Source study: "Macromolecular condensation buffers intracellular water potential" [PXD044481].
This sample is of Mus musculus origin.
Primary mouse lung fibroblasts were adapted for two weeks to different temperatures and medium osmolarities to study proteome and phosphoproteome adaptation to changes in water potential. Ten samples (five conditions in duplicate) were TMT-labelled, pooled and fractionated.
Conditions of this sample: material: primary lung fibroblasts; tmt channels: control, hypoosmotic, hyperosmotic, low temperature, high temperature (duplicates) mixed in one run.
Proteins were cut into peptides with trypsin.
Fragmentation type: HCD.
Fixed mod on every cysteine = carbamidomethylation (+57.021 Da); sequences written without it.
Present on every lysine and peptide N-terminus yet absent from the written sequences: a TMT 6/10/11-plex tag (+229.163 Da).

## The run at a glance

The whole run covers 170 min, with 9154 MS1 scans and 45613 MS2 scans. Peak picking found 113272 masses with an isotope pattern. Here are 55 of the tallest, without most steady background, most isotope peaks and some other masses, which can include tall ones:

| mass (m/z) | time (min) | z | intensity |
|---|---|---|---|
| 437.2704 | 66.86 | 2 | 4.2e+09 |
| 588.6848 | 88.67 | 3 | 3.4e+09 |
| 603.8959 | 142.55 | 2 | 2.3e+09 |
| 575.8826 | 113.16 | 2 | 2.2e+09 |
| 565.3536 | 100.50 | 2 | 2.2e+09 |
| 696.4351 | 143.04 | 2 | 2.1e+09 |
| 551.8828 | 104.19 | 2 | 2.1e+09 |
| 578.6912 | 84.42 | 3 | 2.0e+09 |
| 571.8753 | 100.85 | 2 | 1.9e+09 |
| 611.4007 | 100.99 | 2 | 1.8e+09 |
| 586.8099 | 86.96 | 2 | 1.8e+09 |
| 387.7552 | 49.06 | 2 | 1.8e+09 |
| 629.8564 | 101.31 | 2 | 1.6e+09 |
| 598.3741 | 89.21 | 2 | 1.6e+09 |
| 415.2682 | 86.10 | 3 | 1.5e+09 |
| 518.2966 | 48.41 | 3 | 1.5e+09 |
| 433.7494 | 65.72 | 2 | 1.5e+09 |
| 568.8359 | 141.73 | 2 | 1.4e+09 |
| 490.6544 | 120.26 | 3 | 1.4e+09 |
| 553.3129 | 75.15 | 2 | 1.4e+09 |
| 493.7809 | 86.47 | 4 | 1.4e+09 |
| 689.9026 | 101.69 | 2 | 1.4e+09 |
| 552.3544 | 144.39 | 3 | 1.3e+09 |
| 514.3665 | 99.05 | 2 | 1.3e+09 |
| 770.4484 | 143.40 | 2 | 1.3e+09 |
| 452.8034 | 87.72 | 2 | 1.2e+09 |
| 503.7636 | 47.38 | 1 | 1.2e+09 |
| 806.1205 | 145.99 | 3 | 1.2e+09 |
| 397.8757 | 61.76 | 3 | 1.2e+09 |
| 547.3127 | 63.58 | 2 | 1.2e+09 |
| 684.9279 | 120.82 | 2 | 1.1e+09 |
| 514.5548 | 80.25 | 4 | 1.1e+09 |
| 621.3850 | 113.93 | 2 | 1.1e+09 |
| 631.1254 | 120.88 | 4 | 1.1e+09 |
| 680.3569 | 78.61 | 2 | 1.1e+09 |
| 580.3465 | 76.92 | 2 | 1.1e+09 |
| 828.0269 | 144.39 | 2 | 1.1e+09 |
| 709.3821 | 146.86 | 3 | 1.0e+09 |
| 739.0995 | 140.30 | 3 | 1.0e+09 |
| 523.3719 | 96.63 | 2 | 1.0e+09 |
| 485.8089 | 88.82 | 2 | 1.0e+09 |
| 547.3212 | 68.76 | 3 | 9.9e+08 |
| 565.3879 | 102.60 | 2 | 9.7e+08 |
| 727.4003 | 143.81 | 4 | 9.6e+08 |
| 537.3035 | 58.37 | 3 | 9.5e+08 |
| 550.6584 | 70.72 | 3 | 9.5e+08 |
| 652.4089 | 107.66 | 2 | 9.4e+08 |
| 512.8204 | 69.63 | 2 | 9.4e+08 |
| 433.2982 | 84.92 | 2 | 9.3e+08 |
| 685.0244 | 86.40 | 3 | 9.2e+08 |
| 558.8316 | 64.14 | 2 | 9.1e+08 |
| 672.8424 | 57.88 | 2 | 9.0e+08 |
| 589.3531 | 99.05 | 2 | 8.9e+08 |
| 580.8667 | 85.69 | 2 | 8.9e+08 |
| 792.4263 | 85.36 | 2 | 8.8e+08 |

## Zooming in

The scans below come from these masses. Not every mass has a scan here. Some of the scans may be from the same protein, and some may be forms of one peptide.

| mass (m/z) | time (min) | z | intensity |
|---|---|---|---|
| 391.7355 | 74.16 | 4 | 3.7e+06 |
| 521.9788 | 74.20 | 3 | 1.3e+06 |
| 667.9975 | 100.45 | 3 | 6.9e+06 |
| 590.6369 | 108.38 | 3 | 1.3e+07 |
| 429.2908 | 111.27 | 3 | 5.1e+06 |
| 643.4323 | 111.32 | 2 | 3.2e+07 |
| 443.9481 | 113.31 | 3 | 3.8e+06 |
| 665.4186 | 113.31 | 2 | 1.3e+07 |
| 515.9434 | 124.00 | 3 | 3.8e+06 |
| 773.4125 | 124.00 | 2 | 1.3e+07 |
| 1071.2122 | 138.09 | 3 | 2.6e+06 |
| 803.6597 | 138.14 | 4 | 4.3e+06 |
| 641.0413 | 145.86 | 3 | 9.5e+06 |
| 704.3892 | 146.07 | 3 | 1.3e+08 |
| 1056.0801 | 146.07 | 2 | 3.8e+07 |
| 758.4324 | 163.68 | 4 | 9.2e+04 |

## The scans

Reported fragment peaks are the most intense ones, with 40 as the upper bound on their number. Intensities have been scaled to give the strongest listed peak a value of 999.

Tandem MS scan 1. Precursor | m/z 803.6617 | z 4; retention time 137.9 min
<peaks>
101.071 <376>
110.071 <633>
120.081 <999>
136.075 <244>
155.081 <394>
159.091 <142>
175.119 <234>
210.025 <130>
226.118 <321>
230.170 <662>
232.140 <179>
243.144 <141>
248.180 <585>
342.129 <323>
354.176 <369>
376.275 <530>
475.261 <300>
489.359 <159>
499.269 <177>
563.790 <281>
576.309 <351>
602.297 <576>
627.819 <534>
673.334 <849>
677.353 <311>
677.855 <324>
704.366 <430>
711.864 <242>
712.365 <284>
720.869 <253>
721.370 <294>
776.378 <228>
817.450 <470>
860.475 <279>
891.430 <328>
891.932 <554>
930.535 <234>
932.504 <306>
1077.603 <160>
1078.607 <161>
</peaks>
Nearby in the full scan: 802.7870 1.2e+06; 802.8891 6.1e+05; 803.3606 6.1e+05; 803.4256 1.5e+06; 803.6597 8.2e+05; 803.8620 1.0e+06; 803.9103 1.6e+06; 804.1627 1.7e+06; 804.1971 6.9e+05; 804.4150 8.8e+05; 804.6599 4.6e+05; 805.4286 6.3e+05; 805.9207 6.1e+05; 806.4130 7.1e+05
Peptide: GLTMLDHEQVSPEDPGAQFLIQTGSVGR (99%)
From: SUMO-activating enzyme subunit 1 (Sae1, Q9R1T2)
Fragment ions:
<peaks>
101.071 <376> <imm(Q)>
110.071 <633> <imm(H)>
120.081 <999> <imm(F)>
136.075 <244> <?>
155.081 <394> <int PG>
159.091 <142> <?>
175.119 <234> <y1>
210.025 <130> <?>
226.118 <321> <int PGA>
230.170 <662> <cleaved tag>
232.140 <179> <y2>
243.144 <141> <?>
248.180 <585> <?>
342.129 <323> <int PED>
354.176 <369> <int PGAQ>
376.275 <530> <?>
475.261 <300> <y5>
489.359 <159> <?>
499.269 <177> <b7++>
563.790 <281> <b8++>
576.309 <351> <y6>
602.297 <576> <?>
627.819 <534> <b9++>
673.334 <849> <?>
677.353 <311> <b10++>
677.855 <324> <b10++ iso1>
704.366 <430> <y7>
711.864 <242> <b11-H2O++>
712.365 <284> <b11-H2O++ iso1>
720.869 <253> <b11++>
721.370 <294> <b11++ iso1>
776.378 <228> <?>
817.450 <470> <y8>
860.475 <279> <b6>
891.430 <328> <b14++>
891.932 <554> <b14++ iso1>
930.535 <234> <y9>
932.504 <306> <?>
1077.603 <160> <y10>
1078.607 <161> <y10 iso1>
</peaks>

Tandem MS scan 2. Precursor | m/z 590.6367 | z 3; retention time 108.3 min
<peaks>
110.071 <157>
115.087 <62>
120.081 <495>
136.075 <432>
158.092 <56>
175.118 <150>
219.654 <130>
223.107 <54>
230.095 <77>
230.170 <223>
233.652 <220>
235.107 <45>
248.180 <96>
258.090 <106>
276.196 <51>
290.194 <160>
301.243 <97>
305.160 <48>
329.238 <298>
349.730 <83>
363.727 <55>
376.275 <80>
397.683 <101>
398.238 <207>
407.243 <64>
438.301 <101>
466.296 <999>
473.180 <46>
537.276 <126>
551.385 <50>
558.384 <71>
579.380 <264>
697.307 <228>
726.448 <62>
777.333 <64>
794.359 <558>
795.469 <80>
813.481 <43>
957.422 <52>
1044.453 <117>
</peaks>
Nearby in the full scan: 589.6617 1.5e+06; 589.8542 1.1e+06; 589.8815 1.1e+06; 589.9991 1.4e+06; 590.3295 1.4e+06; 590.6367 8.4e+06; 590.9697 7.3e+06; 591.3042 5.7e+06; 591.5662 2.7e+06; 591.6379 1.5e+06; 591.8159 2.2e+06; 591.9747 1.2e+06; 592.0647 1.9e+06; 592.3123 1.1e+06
Peptide: VHLFSYPCSQFR (99%)
From: Echinoderm microtubule-associated protein-like 1 (Eml1, Q05BC3)
Fragment ions:
<peaks>
110.071 <157> <imm(H)>
115.087 <62> <?>
120.081 <495> <imm(F)>
136.075 <432> <imm(Y)>
158.092 <56> <y1-NH3>
175.118 <150> <y1>
219.654 <130> <?>
223.107 <54> <?>
230.095 <77> <int PC-CO>
230.170 <223> <cleaved tag>
233.652 <220> <b2++>
235.107 <45> <int FS>
248.180 <96> <?>
258.090 <106> <int PC>
276.196 <51> <?>
290.194 <160> <b3++>
301.243 <97> <a1>
305.160 <48> <y2-NH3>
329.238 <298> <b1>
349.730 <83> <?>
363.727 <55> <b4++>
376.275 <80> <?>
397.683 <101> <y6++>
398.238 <207> <b5-H2O++>
407.243 <64> <b5++>
438.301 <101> <a2>
466.296 <999> <b2>
473.180 <46> <int PCSQ>
537.276 <126> <y4>
551.385 <50> <a3>
558.384 <71> <?>
579.380 <264> <b3>
697.307 <228> <y5>
726.448 <62> <b4>
777.333 <64> <y6-NH3>
794.359 <558> <y6>
795.469 <80> <b5-H2O>
813.481 <43> <b5>
957.422 <52> <y7>
1044.453 <117> <y8>
</peaks>

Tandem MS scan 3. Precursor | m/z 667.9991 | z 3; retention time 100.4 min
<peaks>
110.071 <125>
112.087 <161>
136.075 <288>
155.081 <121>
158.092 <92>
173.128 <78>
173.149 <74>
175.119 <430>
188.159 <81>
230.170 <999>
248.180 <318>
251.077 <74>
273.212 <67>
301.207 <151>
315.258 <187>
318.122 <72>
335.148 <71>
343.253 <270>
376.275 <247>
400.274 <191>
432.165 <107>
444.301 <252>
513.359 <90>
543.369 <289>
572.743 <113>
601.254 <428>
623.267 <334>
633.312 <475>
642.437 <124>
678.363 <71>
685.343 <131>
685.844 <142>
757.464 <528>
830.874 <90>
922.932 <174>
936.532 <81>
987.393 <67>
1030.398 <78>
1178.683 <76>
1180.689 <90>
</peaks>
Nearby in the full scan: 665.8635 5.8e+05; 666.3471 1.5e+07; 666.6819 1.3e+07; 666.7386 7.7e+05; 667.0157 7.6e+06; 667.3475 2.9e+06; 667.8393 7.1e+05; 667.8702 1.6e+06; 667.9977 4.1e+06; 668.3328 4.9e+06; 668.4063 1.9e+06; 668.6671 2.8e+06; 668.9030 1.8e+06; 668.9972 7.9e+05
Peptide: LTVVDTPGYGDAINCR plus a sodium ion in place of a proton (+21.982 Da), site not determined (90%)
From: Septin-2 (Septin2, P42208)
Fragment ions:
<peaks>
110.071 <125> <?>
112.087 <161> <imm(R-NH3)>
136.075 <288> <imm(Y)>
155.081 <121> <int PG>
158.092 <92> <y1-NH3>
173.128 <78> <?>
173.149 <74> <?>
175.119 <430> <y1>
188.159 <81> <?>
230.170 <999> <cleaved tag>
248.180 <318> <?>
251.077 <74> <?>
273.212 <67> <?>
301.207 <151> <?>
315.258 <187> <a1>
318.122 <72> <y2-NH3>
335.148 <71> <y2>
343.253 <270> <b1>
376.275 <247> <?>
400.274 <191> <?>
432.165 <107> <y3-NH3>
444.301 <252> <b2>
513.359 <90> <?>
543.369 <289> <b3>
572.743 <113> <y10++>
601.254 <428> <?>
623.267 <334> <y11++>
633.312 <475> <y5>
642.437 <124> <b4>
678.363 <71> <?>
685.343 <131> <?>
685.844 <142> <?>
757.464 <528> <b5>
830.874 <90> <?>
922.932 <174> <?>
936.532 <81> <?>
987.393 <67> <?>
1030.398 <78> <y9-NH3>
1178.683 <76> <?>
1180.689 <90> <?>
</peaks>

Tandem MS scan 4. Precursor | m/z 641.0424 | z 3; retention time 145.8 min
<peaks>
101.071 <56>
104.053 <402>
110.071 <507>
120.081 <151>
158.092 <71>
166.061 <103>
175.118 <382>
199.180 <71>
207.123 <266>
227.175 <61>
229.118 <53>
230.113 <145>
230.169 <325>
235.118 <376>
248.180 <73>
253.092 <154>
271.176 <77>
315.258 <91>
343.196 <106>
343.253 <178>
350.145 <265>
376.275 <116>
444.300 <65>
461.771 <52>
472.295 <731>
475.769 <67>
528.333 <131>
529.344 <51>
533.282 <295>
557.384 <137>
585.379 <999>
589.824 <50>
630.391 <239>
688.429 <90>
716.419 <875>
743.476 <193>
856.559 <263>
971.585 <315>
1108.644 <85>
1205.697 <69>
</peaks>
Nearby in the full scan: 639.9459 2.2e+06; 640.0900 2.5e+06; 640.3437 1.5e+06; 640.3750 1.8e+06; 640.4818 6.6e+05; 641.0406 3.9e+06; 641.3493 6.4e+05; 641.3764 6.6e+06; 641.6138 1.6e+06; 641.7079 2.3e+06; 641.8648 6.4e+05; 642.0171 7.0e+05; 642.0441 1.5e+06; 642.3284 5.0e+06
Peptide: IELMPHDLITQLLR (99%)
From: Gamma-tubulin complex component 2 (Tubgcp2, Q921G8)
Fragment ions:
<peaks>
101.071 <56> <imm(Q)>
104.053 <402> <imm(M)>
110.071 <507> <imm(H)>
120.081 <151> <?>
158.092 <71> <y1-NH3>
166.061 <103> <?>
175.118 <382> <y1>
199.180 <71> <int LI-CO>
207.123 <266> <int PH-CO>
227.175 <61> <int LI>
229.118 <53> <int DL>
230.113 <145> <int TQ>
230.169 <325> <cleaved tag>
235.118 <376> <int PH>
248.180 <73> <?>
253.092 <154> <int HD>
271.176 <77> <y2-NH3>
315.258 <91> <a1>
343.196 <106> <int ITQ>
343.253 <178> <b1>
350.145 <265> <int PHD>
376.275 <116> <?>
444.300 <65> <a2>
461.771 <52> <?>
472.295 <731> <b2>
475.769 <67> <b6++>
528.333 <131> <?>
529.344 <51> <y4>
533.282 <295> <b7++>
557.384 <137> <a3>
585.379 <999> <b3>
589.824 <50> <b8++>
630.391 <239> <y5>
688.429 <90> <a4>
716.419 <875> <b4>
743.476 <193> <y6>
856.559 <263> <y7>
971.585 <315> <y8>
1108.644 <85> <y9>
1205.697 <69> <y10>
</peaks>

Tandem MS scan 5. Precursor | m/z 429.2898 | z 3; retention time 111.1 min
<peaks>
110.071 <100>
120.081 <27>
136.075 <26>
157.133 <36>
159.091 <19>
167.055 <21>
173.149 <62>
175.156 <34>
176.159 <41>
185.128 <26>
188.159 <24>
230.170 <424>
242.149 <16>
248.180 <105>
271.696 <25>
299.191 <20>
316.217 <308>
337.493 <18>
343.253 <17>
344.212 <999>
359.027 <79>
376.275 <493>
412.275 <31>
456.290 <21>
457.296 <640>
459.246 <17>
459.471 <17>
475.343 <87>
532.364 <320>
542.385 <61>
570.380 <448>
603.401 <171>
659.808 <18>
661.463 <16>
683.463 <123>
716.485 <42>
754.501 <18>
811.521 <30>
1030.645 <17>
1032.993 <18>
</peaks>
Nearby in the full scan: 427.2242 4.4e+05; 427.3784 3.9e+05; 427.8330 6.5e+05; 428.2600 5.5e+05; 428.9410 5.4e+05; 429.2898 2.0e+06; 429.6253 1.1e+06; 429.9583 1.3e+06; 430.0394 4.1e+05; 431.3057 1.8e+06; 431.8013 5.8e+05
Peptide: NLILAGVK (99%)
From: SUMO-activating enzyme subunit 1 (Sae1, Q9R1T2)
Fragment ions:
<peaks>
110.071 <100> <?>
120.081 <27> <?>
136.075 <26> <?>
157.133 <36> <int LA-CO>
159.091 <19> <?>
167.055 <21> <?>
173.149 <62> <?>
175.156 <34> <?>
176.159 <41> <?>
185.128 <26> <int LA>
188.159 <24> <?>
230.170 <424> <cleaved tag>
242.149 <16> <int LAG>
248.180 <105> <?>
271.696 <25> <?>
299.191 <20> <?>
316.217 <308> <a1>
337.493 <18> <?>
343.253 <17> <?>
344.212 <999> <b1>
359.027 <79> <?>
376.275 <493> <y1>
412.275 <31> <?>
456.290 <21> <?>
457.296 <640> <b2>
459.246 <17> <?>
459.471 <17> <?>
475.343 <87> <y2>
532.364 <320> <y3>
542.385 <61> <a3>
570.380 <448> <b3>
603.401 <171> <y4>
659.808 <18> <?>
661.463 <16> <?>
683.463 <123> <b4>
716.485 <42> <y5>
754.501 <18> <b5>
811.521 <30> <b6>
1030.645 <17> <?>
1032.993 <18> <?>
</peaks>

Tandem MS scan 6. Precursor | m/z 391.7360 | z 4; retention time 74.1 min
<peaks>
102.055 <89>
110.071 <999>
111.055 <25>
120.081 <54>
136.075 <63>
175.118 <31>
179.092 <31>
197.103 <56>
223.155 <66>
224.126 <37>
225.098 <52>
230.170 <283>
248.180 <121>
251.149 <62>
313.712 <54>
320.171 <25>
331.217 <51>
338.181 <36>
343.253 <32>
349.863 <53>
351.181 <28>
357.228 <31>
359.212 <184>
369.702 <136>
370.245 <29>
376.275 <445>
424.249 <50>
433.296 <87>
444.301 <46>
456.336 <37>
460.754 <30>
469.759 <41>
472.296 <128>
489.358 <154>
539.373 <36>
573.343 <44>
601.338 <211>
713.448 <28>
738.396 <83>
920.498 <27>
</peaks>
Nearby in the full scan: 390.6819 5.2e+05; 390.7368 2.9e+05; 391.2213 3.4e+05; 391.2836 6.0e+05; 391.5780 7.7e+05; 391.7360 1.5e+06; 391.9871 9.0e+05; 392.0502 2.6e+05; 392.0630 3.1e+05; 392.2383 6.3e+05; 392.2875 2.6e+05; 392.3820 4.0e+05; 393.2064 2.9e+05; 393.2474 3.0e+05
Peptide: ELEHLSHIK (85%); LEHEISHLK (10%)
From: THO complex subunit 7 homolog (Thoc7, Q7TMY4)
Fragment ions, taking the likeliest candidate:
<peaks>
102.055 <89> <imm(E)>
110.071 <999> <imm(H)>
111.055 <25> <?>
120.081 <54> <?>
136.075 <63> <?>
175.118 <31> <?>
179.092 <31> <?>
197.103 <56> <int SH-CO>
223.155 <66> <int HL-CO>
224.126 <37> <?>
225.098 <52> <int SH>
230.170 <283> <cleaved tag>
248.180 <121> <?>
251.149 <62> <int HL>
313.712 <54> <y3++>
320.171 <25> <int HLS-H2O>
331.217 <51> <a1>
338.181 <36> <int HLS>
343.253 <32> <?>
349.863 <53> <?>
351.181 <28> <?>
357.228 <31> <y4++>
359.212 <184> <b1>
369.702 <136> <b4++>
370.245 <29> <?>
376.275 <445> <y1>
424.249 <50> <?>
433.296 <87> <?>
444.301 <46> <a2>
456.336 <37> <?>
460.754 <30> <b6-H2O++>
469.759 <41> <b6++>
472.296 <128> <b2>
489.358 <154> <y2>
539.373 <36> <?>
573.343 <44> <a3>
601.338 <211> <b3>
713.448 <28> <y4>
738.396 <83> <b4>
920.498 <27> <b6-H2O>
</peaks>

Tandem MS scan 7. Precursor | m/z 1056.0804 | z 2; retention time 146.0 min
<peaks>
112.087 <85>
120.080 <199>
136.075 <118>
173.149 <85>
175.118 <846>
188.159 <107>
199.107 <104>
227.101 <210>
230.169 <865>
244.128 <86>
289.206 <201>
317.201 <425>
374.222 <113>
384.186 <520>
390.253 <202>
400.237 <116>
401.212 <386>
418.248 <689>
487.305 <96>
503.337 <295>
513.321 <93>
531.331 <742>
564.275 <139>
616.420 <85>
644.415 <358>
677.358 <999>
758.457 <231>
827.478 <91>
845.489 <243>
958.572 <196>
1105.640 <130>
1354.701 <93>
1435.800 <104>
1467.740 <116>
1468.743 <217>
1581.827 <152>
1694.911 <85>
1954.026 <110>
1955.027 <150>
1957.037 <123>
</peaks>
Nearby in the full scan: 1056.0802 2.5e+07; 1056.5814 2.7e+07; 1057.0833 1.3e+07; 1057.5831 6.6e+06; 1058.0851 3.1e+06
Peptide: STLINSLFLTDLYPER (99%)
From: Septin-2 (Septin2, P42208)
Fragment ions:
<peaks>
112.087 <85> <imm(R-NH3)>
120.080 <199> <imm(F)>
136.075 <118> <imm(Y)>
173.149 <85> <?>
175.118 <846> <y1>
188.159 <107> <?>
199.107 <104> <int PE-CO>
227.101 <210> <int PE>
230.169 <865> <cleaved tag>
244.128 <86> <?>
289.206 <201> <a1>
317.201 <425> <b1>
374.222 <113> <?>
384.186 <520> <y3-NH3>
390.253 <202> <a2>
400.237 <116> <b2-H2O>
401.212 <386> <y3>
418.248 <689> <b2>
487.305 <96> <?>
503.337 <295> <a3>
513.321 <93> <b3-H2O>
531.331 <742> <b3>
564.275 <139> <y4>
616.420 <85> <a4>
644.415 <358> <b4>
677.358 <999> <y5>
758.457 <231> <b5>
827.478 <91> <b6-H2O>
845.489 <243> <b6>
958.572 <196> <b7>
1105.640 <130> <b8>
1354.701 <93> <?>
1435.800 <104> <?>
1467.740 <116> <y12>
1468.743 <217> <?>
1581.827 <152> <?>
1694.911 <85> <?>
1954.026 <110> <?>
1955.027 <150> <?>
1957.037 <123> <?>
</peaks>

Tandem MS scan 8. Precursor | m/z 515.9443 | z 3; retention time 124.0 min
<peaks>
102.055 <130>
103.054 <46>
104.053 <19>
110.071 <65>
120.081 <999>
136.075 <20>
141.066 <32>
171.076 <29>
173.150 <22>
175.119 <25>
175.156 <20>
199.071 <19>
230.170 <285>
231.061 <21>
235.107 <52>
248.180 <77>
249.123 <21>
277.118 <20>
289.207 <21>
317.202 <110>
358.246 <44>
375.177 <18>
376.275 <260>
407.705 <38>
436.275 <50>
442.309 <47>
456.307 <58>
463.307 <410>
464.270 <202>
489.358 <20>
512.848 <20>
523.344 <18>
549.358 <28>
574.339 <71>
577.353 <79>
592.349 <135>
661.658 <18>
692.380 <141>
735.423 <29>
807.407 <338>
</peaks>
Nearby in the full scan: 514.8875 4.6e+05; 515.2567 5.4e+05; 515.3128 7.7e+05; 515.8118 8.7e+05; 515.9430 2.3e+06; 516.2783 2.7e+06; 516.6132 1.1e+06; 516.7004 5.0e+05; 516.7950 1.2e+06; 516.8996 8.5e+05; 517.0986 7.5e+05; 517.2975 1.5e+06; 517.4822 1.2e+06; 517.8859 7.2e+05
Peptide: SFLDDFESK (99%)
From: WAS/WASL-interacting protein family member 2 (Wipf2, Q6PEV3)
Fragment ions:
<peaks>
102.055 <130> <imm(E)>
103.054 <46> <?>
104.053 <19> <?>
110.071 <65> <?>
120.081 <999> <imm(F)>
136.075 <20> <?>
141.066 <32> <?>
171.076 <29> <?>
173.150 <22> <?>
175.119 <25> <?>
175.156 <20> <?>
199.071 <19> <?>
230.170 <285> <cleaved tag>
231.061 <21> <int DD>
235.107 <52> <?>
248.180 <77> <?>
249.123 <21> <int FE-CO>
277.118 <20> <int FE>
289.207 <21> <a1>
317.202 <110> <b1>
358.246 <44> <?>
375.177 <18> <?>
376.275 <260> <y1>
407.705 <38> <?>
436.275 <50> <a2>
442.309 <47> <?>
456.307 <58> <?>
463.307 <410> <y2>
464.270 <202> <b2>
489.358 <20> <?>
512.848 <20> <?>
523.344 <18> <?>
549.358 <28> <a3>
574.339 <71> <y3-H2O>
577.353 <79> <b3>
592.349 <135> <y3>
661.658 <18> <?>
692.380 <141> <b4>
735.423 <29> <?>
807.407 <338> <b5>
</peaks>

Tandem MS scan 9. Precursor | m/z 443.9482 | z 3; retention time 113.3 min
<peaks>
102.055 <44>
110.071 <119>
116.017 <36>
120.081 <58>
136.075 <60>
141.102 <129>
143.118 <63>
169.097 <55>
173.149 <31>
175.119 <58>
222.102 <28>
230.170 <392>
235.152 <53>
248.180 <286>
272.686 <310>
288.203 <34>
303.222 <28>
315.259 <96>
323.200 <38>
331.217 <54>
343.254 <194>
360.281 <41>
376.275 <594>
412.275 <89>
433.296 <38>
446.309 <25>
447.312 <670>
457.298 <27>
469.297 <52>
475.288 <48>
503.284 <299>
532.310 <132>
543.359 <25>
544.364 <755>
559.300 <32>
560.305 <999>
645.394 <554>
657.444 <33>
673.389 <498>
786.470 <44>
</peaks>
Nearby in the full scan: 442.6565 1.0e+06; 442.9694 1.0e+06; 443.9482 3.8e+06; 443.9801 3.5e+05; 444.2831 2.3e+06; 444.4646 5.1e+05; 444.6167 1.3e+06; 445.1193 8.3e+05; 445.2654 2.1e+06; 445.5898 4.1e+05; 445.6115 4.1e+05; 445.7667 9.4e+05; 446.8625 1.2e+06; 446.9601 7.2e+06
Peptide: LCGILPAK (99%)
From: Nucleoplasmin-3 (Npm3, Q9CPP0)
Fragment ions:
<peaks>
102.055 <44> <?>
110.071 <119> <?>
116.017 <36> <?>
120.081 <58> <?>
136.075 <60> <?>
141.102 <129> <int PA-CO>
143.118 <63> <?>
169.097 <55> <int PA>
173.149 <31> <?>
175.119 <58> <?>
222.102 <28> <?>
230.170 <392> <cleaved tag>
235.152 <53> <?>
248.180 <286> <?>
272.686 <310> <y3++>
288.203 <34> <?>
303.222 <28> <?>
315.259 <96> <a1>
323.200 <38> <?>
331.217 <54> <?>
343.254 <194> <b1>
360.281 <41> <?>
376.275 <594> <y1>
412.275 <89> <?>
433.296 <38> <?>
446.309 <25> <?>
447.312 <670> <y2>
457.298 <27> <?>
469.297 <52> <?>
475.288 <48> <a2>
503.284 <299> <b2>
532.310 <132> <a3>
543.359 <25> <?>
544.364 <755> <y3>
559.300 <32> <?>
560.305 <999> <b3>
645.394 <554> <a4>
657.444 <33> <y4>
673.389 <498> <b4>
786.470 <44> <b5>
</peaks>

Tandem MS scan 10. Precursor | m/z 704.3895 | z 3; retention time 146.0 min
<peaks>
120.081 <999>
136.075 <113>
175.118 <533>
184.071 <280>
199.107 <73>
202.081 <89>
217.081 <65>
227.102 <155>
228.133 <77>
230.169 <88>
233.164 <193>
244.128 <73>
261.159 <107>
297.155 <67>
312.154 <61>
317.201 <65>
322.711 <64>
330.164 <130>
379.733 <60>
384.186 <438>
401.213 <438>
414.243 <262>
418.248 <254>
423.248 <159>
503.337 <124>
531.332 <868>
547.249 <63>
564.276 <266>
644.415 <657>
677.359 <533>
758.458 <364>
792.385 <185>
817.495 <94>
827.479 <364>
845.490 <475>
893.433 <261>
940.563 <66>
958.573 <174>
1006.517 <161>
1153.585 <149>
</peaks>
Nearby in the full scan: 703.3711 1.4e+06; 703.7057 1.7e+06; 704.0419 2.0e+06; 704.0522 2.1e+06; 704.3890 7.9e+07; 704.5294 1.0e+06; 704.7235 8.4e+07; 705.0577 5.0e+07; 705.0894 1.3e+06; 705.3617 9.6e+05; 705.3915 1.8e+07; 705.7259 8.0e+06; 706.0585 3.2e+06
Same neutral mass as scan 7, in a different charge state and at about the same time. The peaks in common include that scan's b4, b5, b6, b7, y1, y3, y4 and y5.
Peptide: STLINSLFLTDLYPER (99%)
From: Septin-2 (Septin2, P42208)
Fragment ions:
<peaks>
120.081 <999> <imm(F)>
136.075 <113> <imm(Y)>
175.118 <533> <y1>
184.071 <280> <int NS-H2O>
199.107 <73> <int PE-CO>
202.081 <89> <int NS>
217.081 <65> <int TD>
227.102 <155> <int PE>
228.133 <77> <int IN>
230.169 <88> <cleaved tag>
233.164 <193> <int LF-CO>
244.128 <73> <?>
261.159 <107> <int LF>
297.155 <67> <?>
312.154 <61> <int LTD-H2O>
317.201 <65> <b1>
322.711 <64> <?>
330.164 <130> <int LTD>
379.733 <60> <?>
384.186 <438> <y3-NH3>
401.213 <438> <y3>
414.243 <262> <?>
418.248 <254> <b2>
423.248 <159> <?>
503.337 <124> <a3>
531.332 <868> <b3>
547.249 <63> <y4-NH3>
564.276 <266> <y4>
644.415 <657> <b4>
677.359 <533> <y5>
758.458 <364> <b5>
792.385 <185> <y6>
817.495 <94> <a6>
827.479 <364> <b6-H2O>
845.490 <475> <b6>
893.433 <261> <y7>
940.563 <66> <b7-H2O>
958.573 <174> <b7>
1006.517 <161> <y8>
1153.585 <149> <y9>
</peaks>

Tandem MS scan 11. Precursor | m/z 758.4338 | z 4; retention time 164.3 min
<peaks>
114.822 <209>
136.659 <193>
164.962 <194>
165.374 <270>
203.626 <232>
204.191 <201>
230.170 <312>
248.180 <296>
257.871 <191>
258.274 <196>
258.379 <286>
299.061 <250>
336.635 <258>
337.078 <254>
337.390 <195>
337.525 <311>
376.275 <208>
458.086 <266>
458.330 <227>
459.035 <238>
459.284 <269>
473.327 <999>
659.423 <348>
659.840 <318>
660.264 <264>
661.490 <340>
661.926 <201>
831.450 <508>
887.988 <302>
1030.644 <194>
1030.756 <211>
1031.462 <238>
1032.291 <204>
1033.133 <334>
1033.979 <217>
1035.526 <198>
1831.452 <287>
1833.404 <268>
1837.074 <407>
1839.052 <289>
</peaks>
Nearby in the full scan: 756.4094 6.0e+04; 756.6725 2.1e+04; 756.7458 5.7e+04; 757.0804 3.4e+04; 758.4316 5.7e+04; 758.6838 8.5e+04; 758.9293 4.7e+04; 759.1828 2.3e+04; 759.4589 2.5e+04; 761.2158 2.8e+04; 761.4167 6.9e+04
Peptide: unassigned

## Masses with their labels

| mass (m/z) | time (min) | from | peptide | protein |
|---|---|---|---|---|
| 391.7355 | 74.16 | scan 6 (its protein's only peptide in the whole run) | ELEHLSHIK | Thoc7 (rests on one peptide) |
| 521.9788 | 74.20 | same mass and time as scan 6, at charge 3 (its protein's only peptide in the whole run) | ELEHLSHIK | Thoc7 (rests on one peptide) |
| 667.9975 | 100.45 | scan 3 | LTVVDTPGYGDAINCR and a sodium ion in place of a proton (+21.982 Da), position not fixed by the fragments | Septin2 |
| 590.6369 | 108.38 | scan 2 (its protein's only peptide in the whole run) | VHLFSYPCSQFR | Eml1 (rests on one peptide) |
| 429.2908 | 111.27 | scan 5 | NLILAGVK | Sae1 |
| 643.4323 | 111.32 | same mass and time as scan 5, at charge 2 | NLILAGVK | Sae1 |
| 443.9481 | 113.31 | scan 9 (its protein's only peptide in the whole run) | LCGILPAK | Npm3 (rests on one peptide) |
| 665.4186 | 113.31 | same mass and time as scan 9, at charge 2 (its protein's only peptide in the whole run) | LCGILPAK | Npm3 (rests on one peptide) |
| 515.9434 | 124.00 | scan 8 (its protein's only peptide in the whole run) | SFLDDFESK | Wipf2 (rests on one peptide) |
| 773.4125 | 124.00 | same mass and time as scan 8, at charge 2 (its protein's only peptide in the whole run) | SFLDDFESK | Wipf2 (rests on one peptide) |
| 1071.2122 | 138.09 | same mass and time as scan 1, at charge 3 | GLTMLDHEQVSPEDPGAQFLIQTGSVGR | Sae1 |
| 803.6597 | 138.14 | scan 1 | GLTMLDHEQVSPEDPGAQFLIQTGSVGR | Sae1 |
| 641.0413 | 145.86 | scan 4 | IELMPHDLITQLLR | Tubgcp2 |
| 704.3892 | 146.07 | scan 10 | STLINSLFLTDLYPER | Septin2 |
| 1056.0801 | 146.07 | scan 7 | STLINSLFLTDLYPER | Septin2 |
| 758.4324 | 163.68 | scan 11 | unlabelled | - |

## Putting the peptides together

- Scans 1 and 5: 2 peptides of SUMO-activating enzyme subunit 1 (Sae1, Q9R1T2). These scans cover residues 58-93 of its 350 residues.
- Scans 3, 7 and 10: 2 peptides of Septin-2 (Septin2, P42208). These scans cover residues 51-66 and 97-112 of its 361 residues.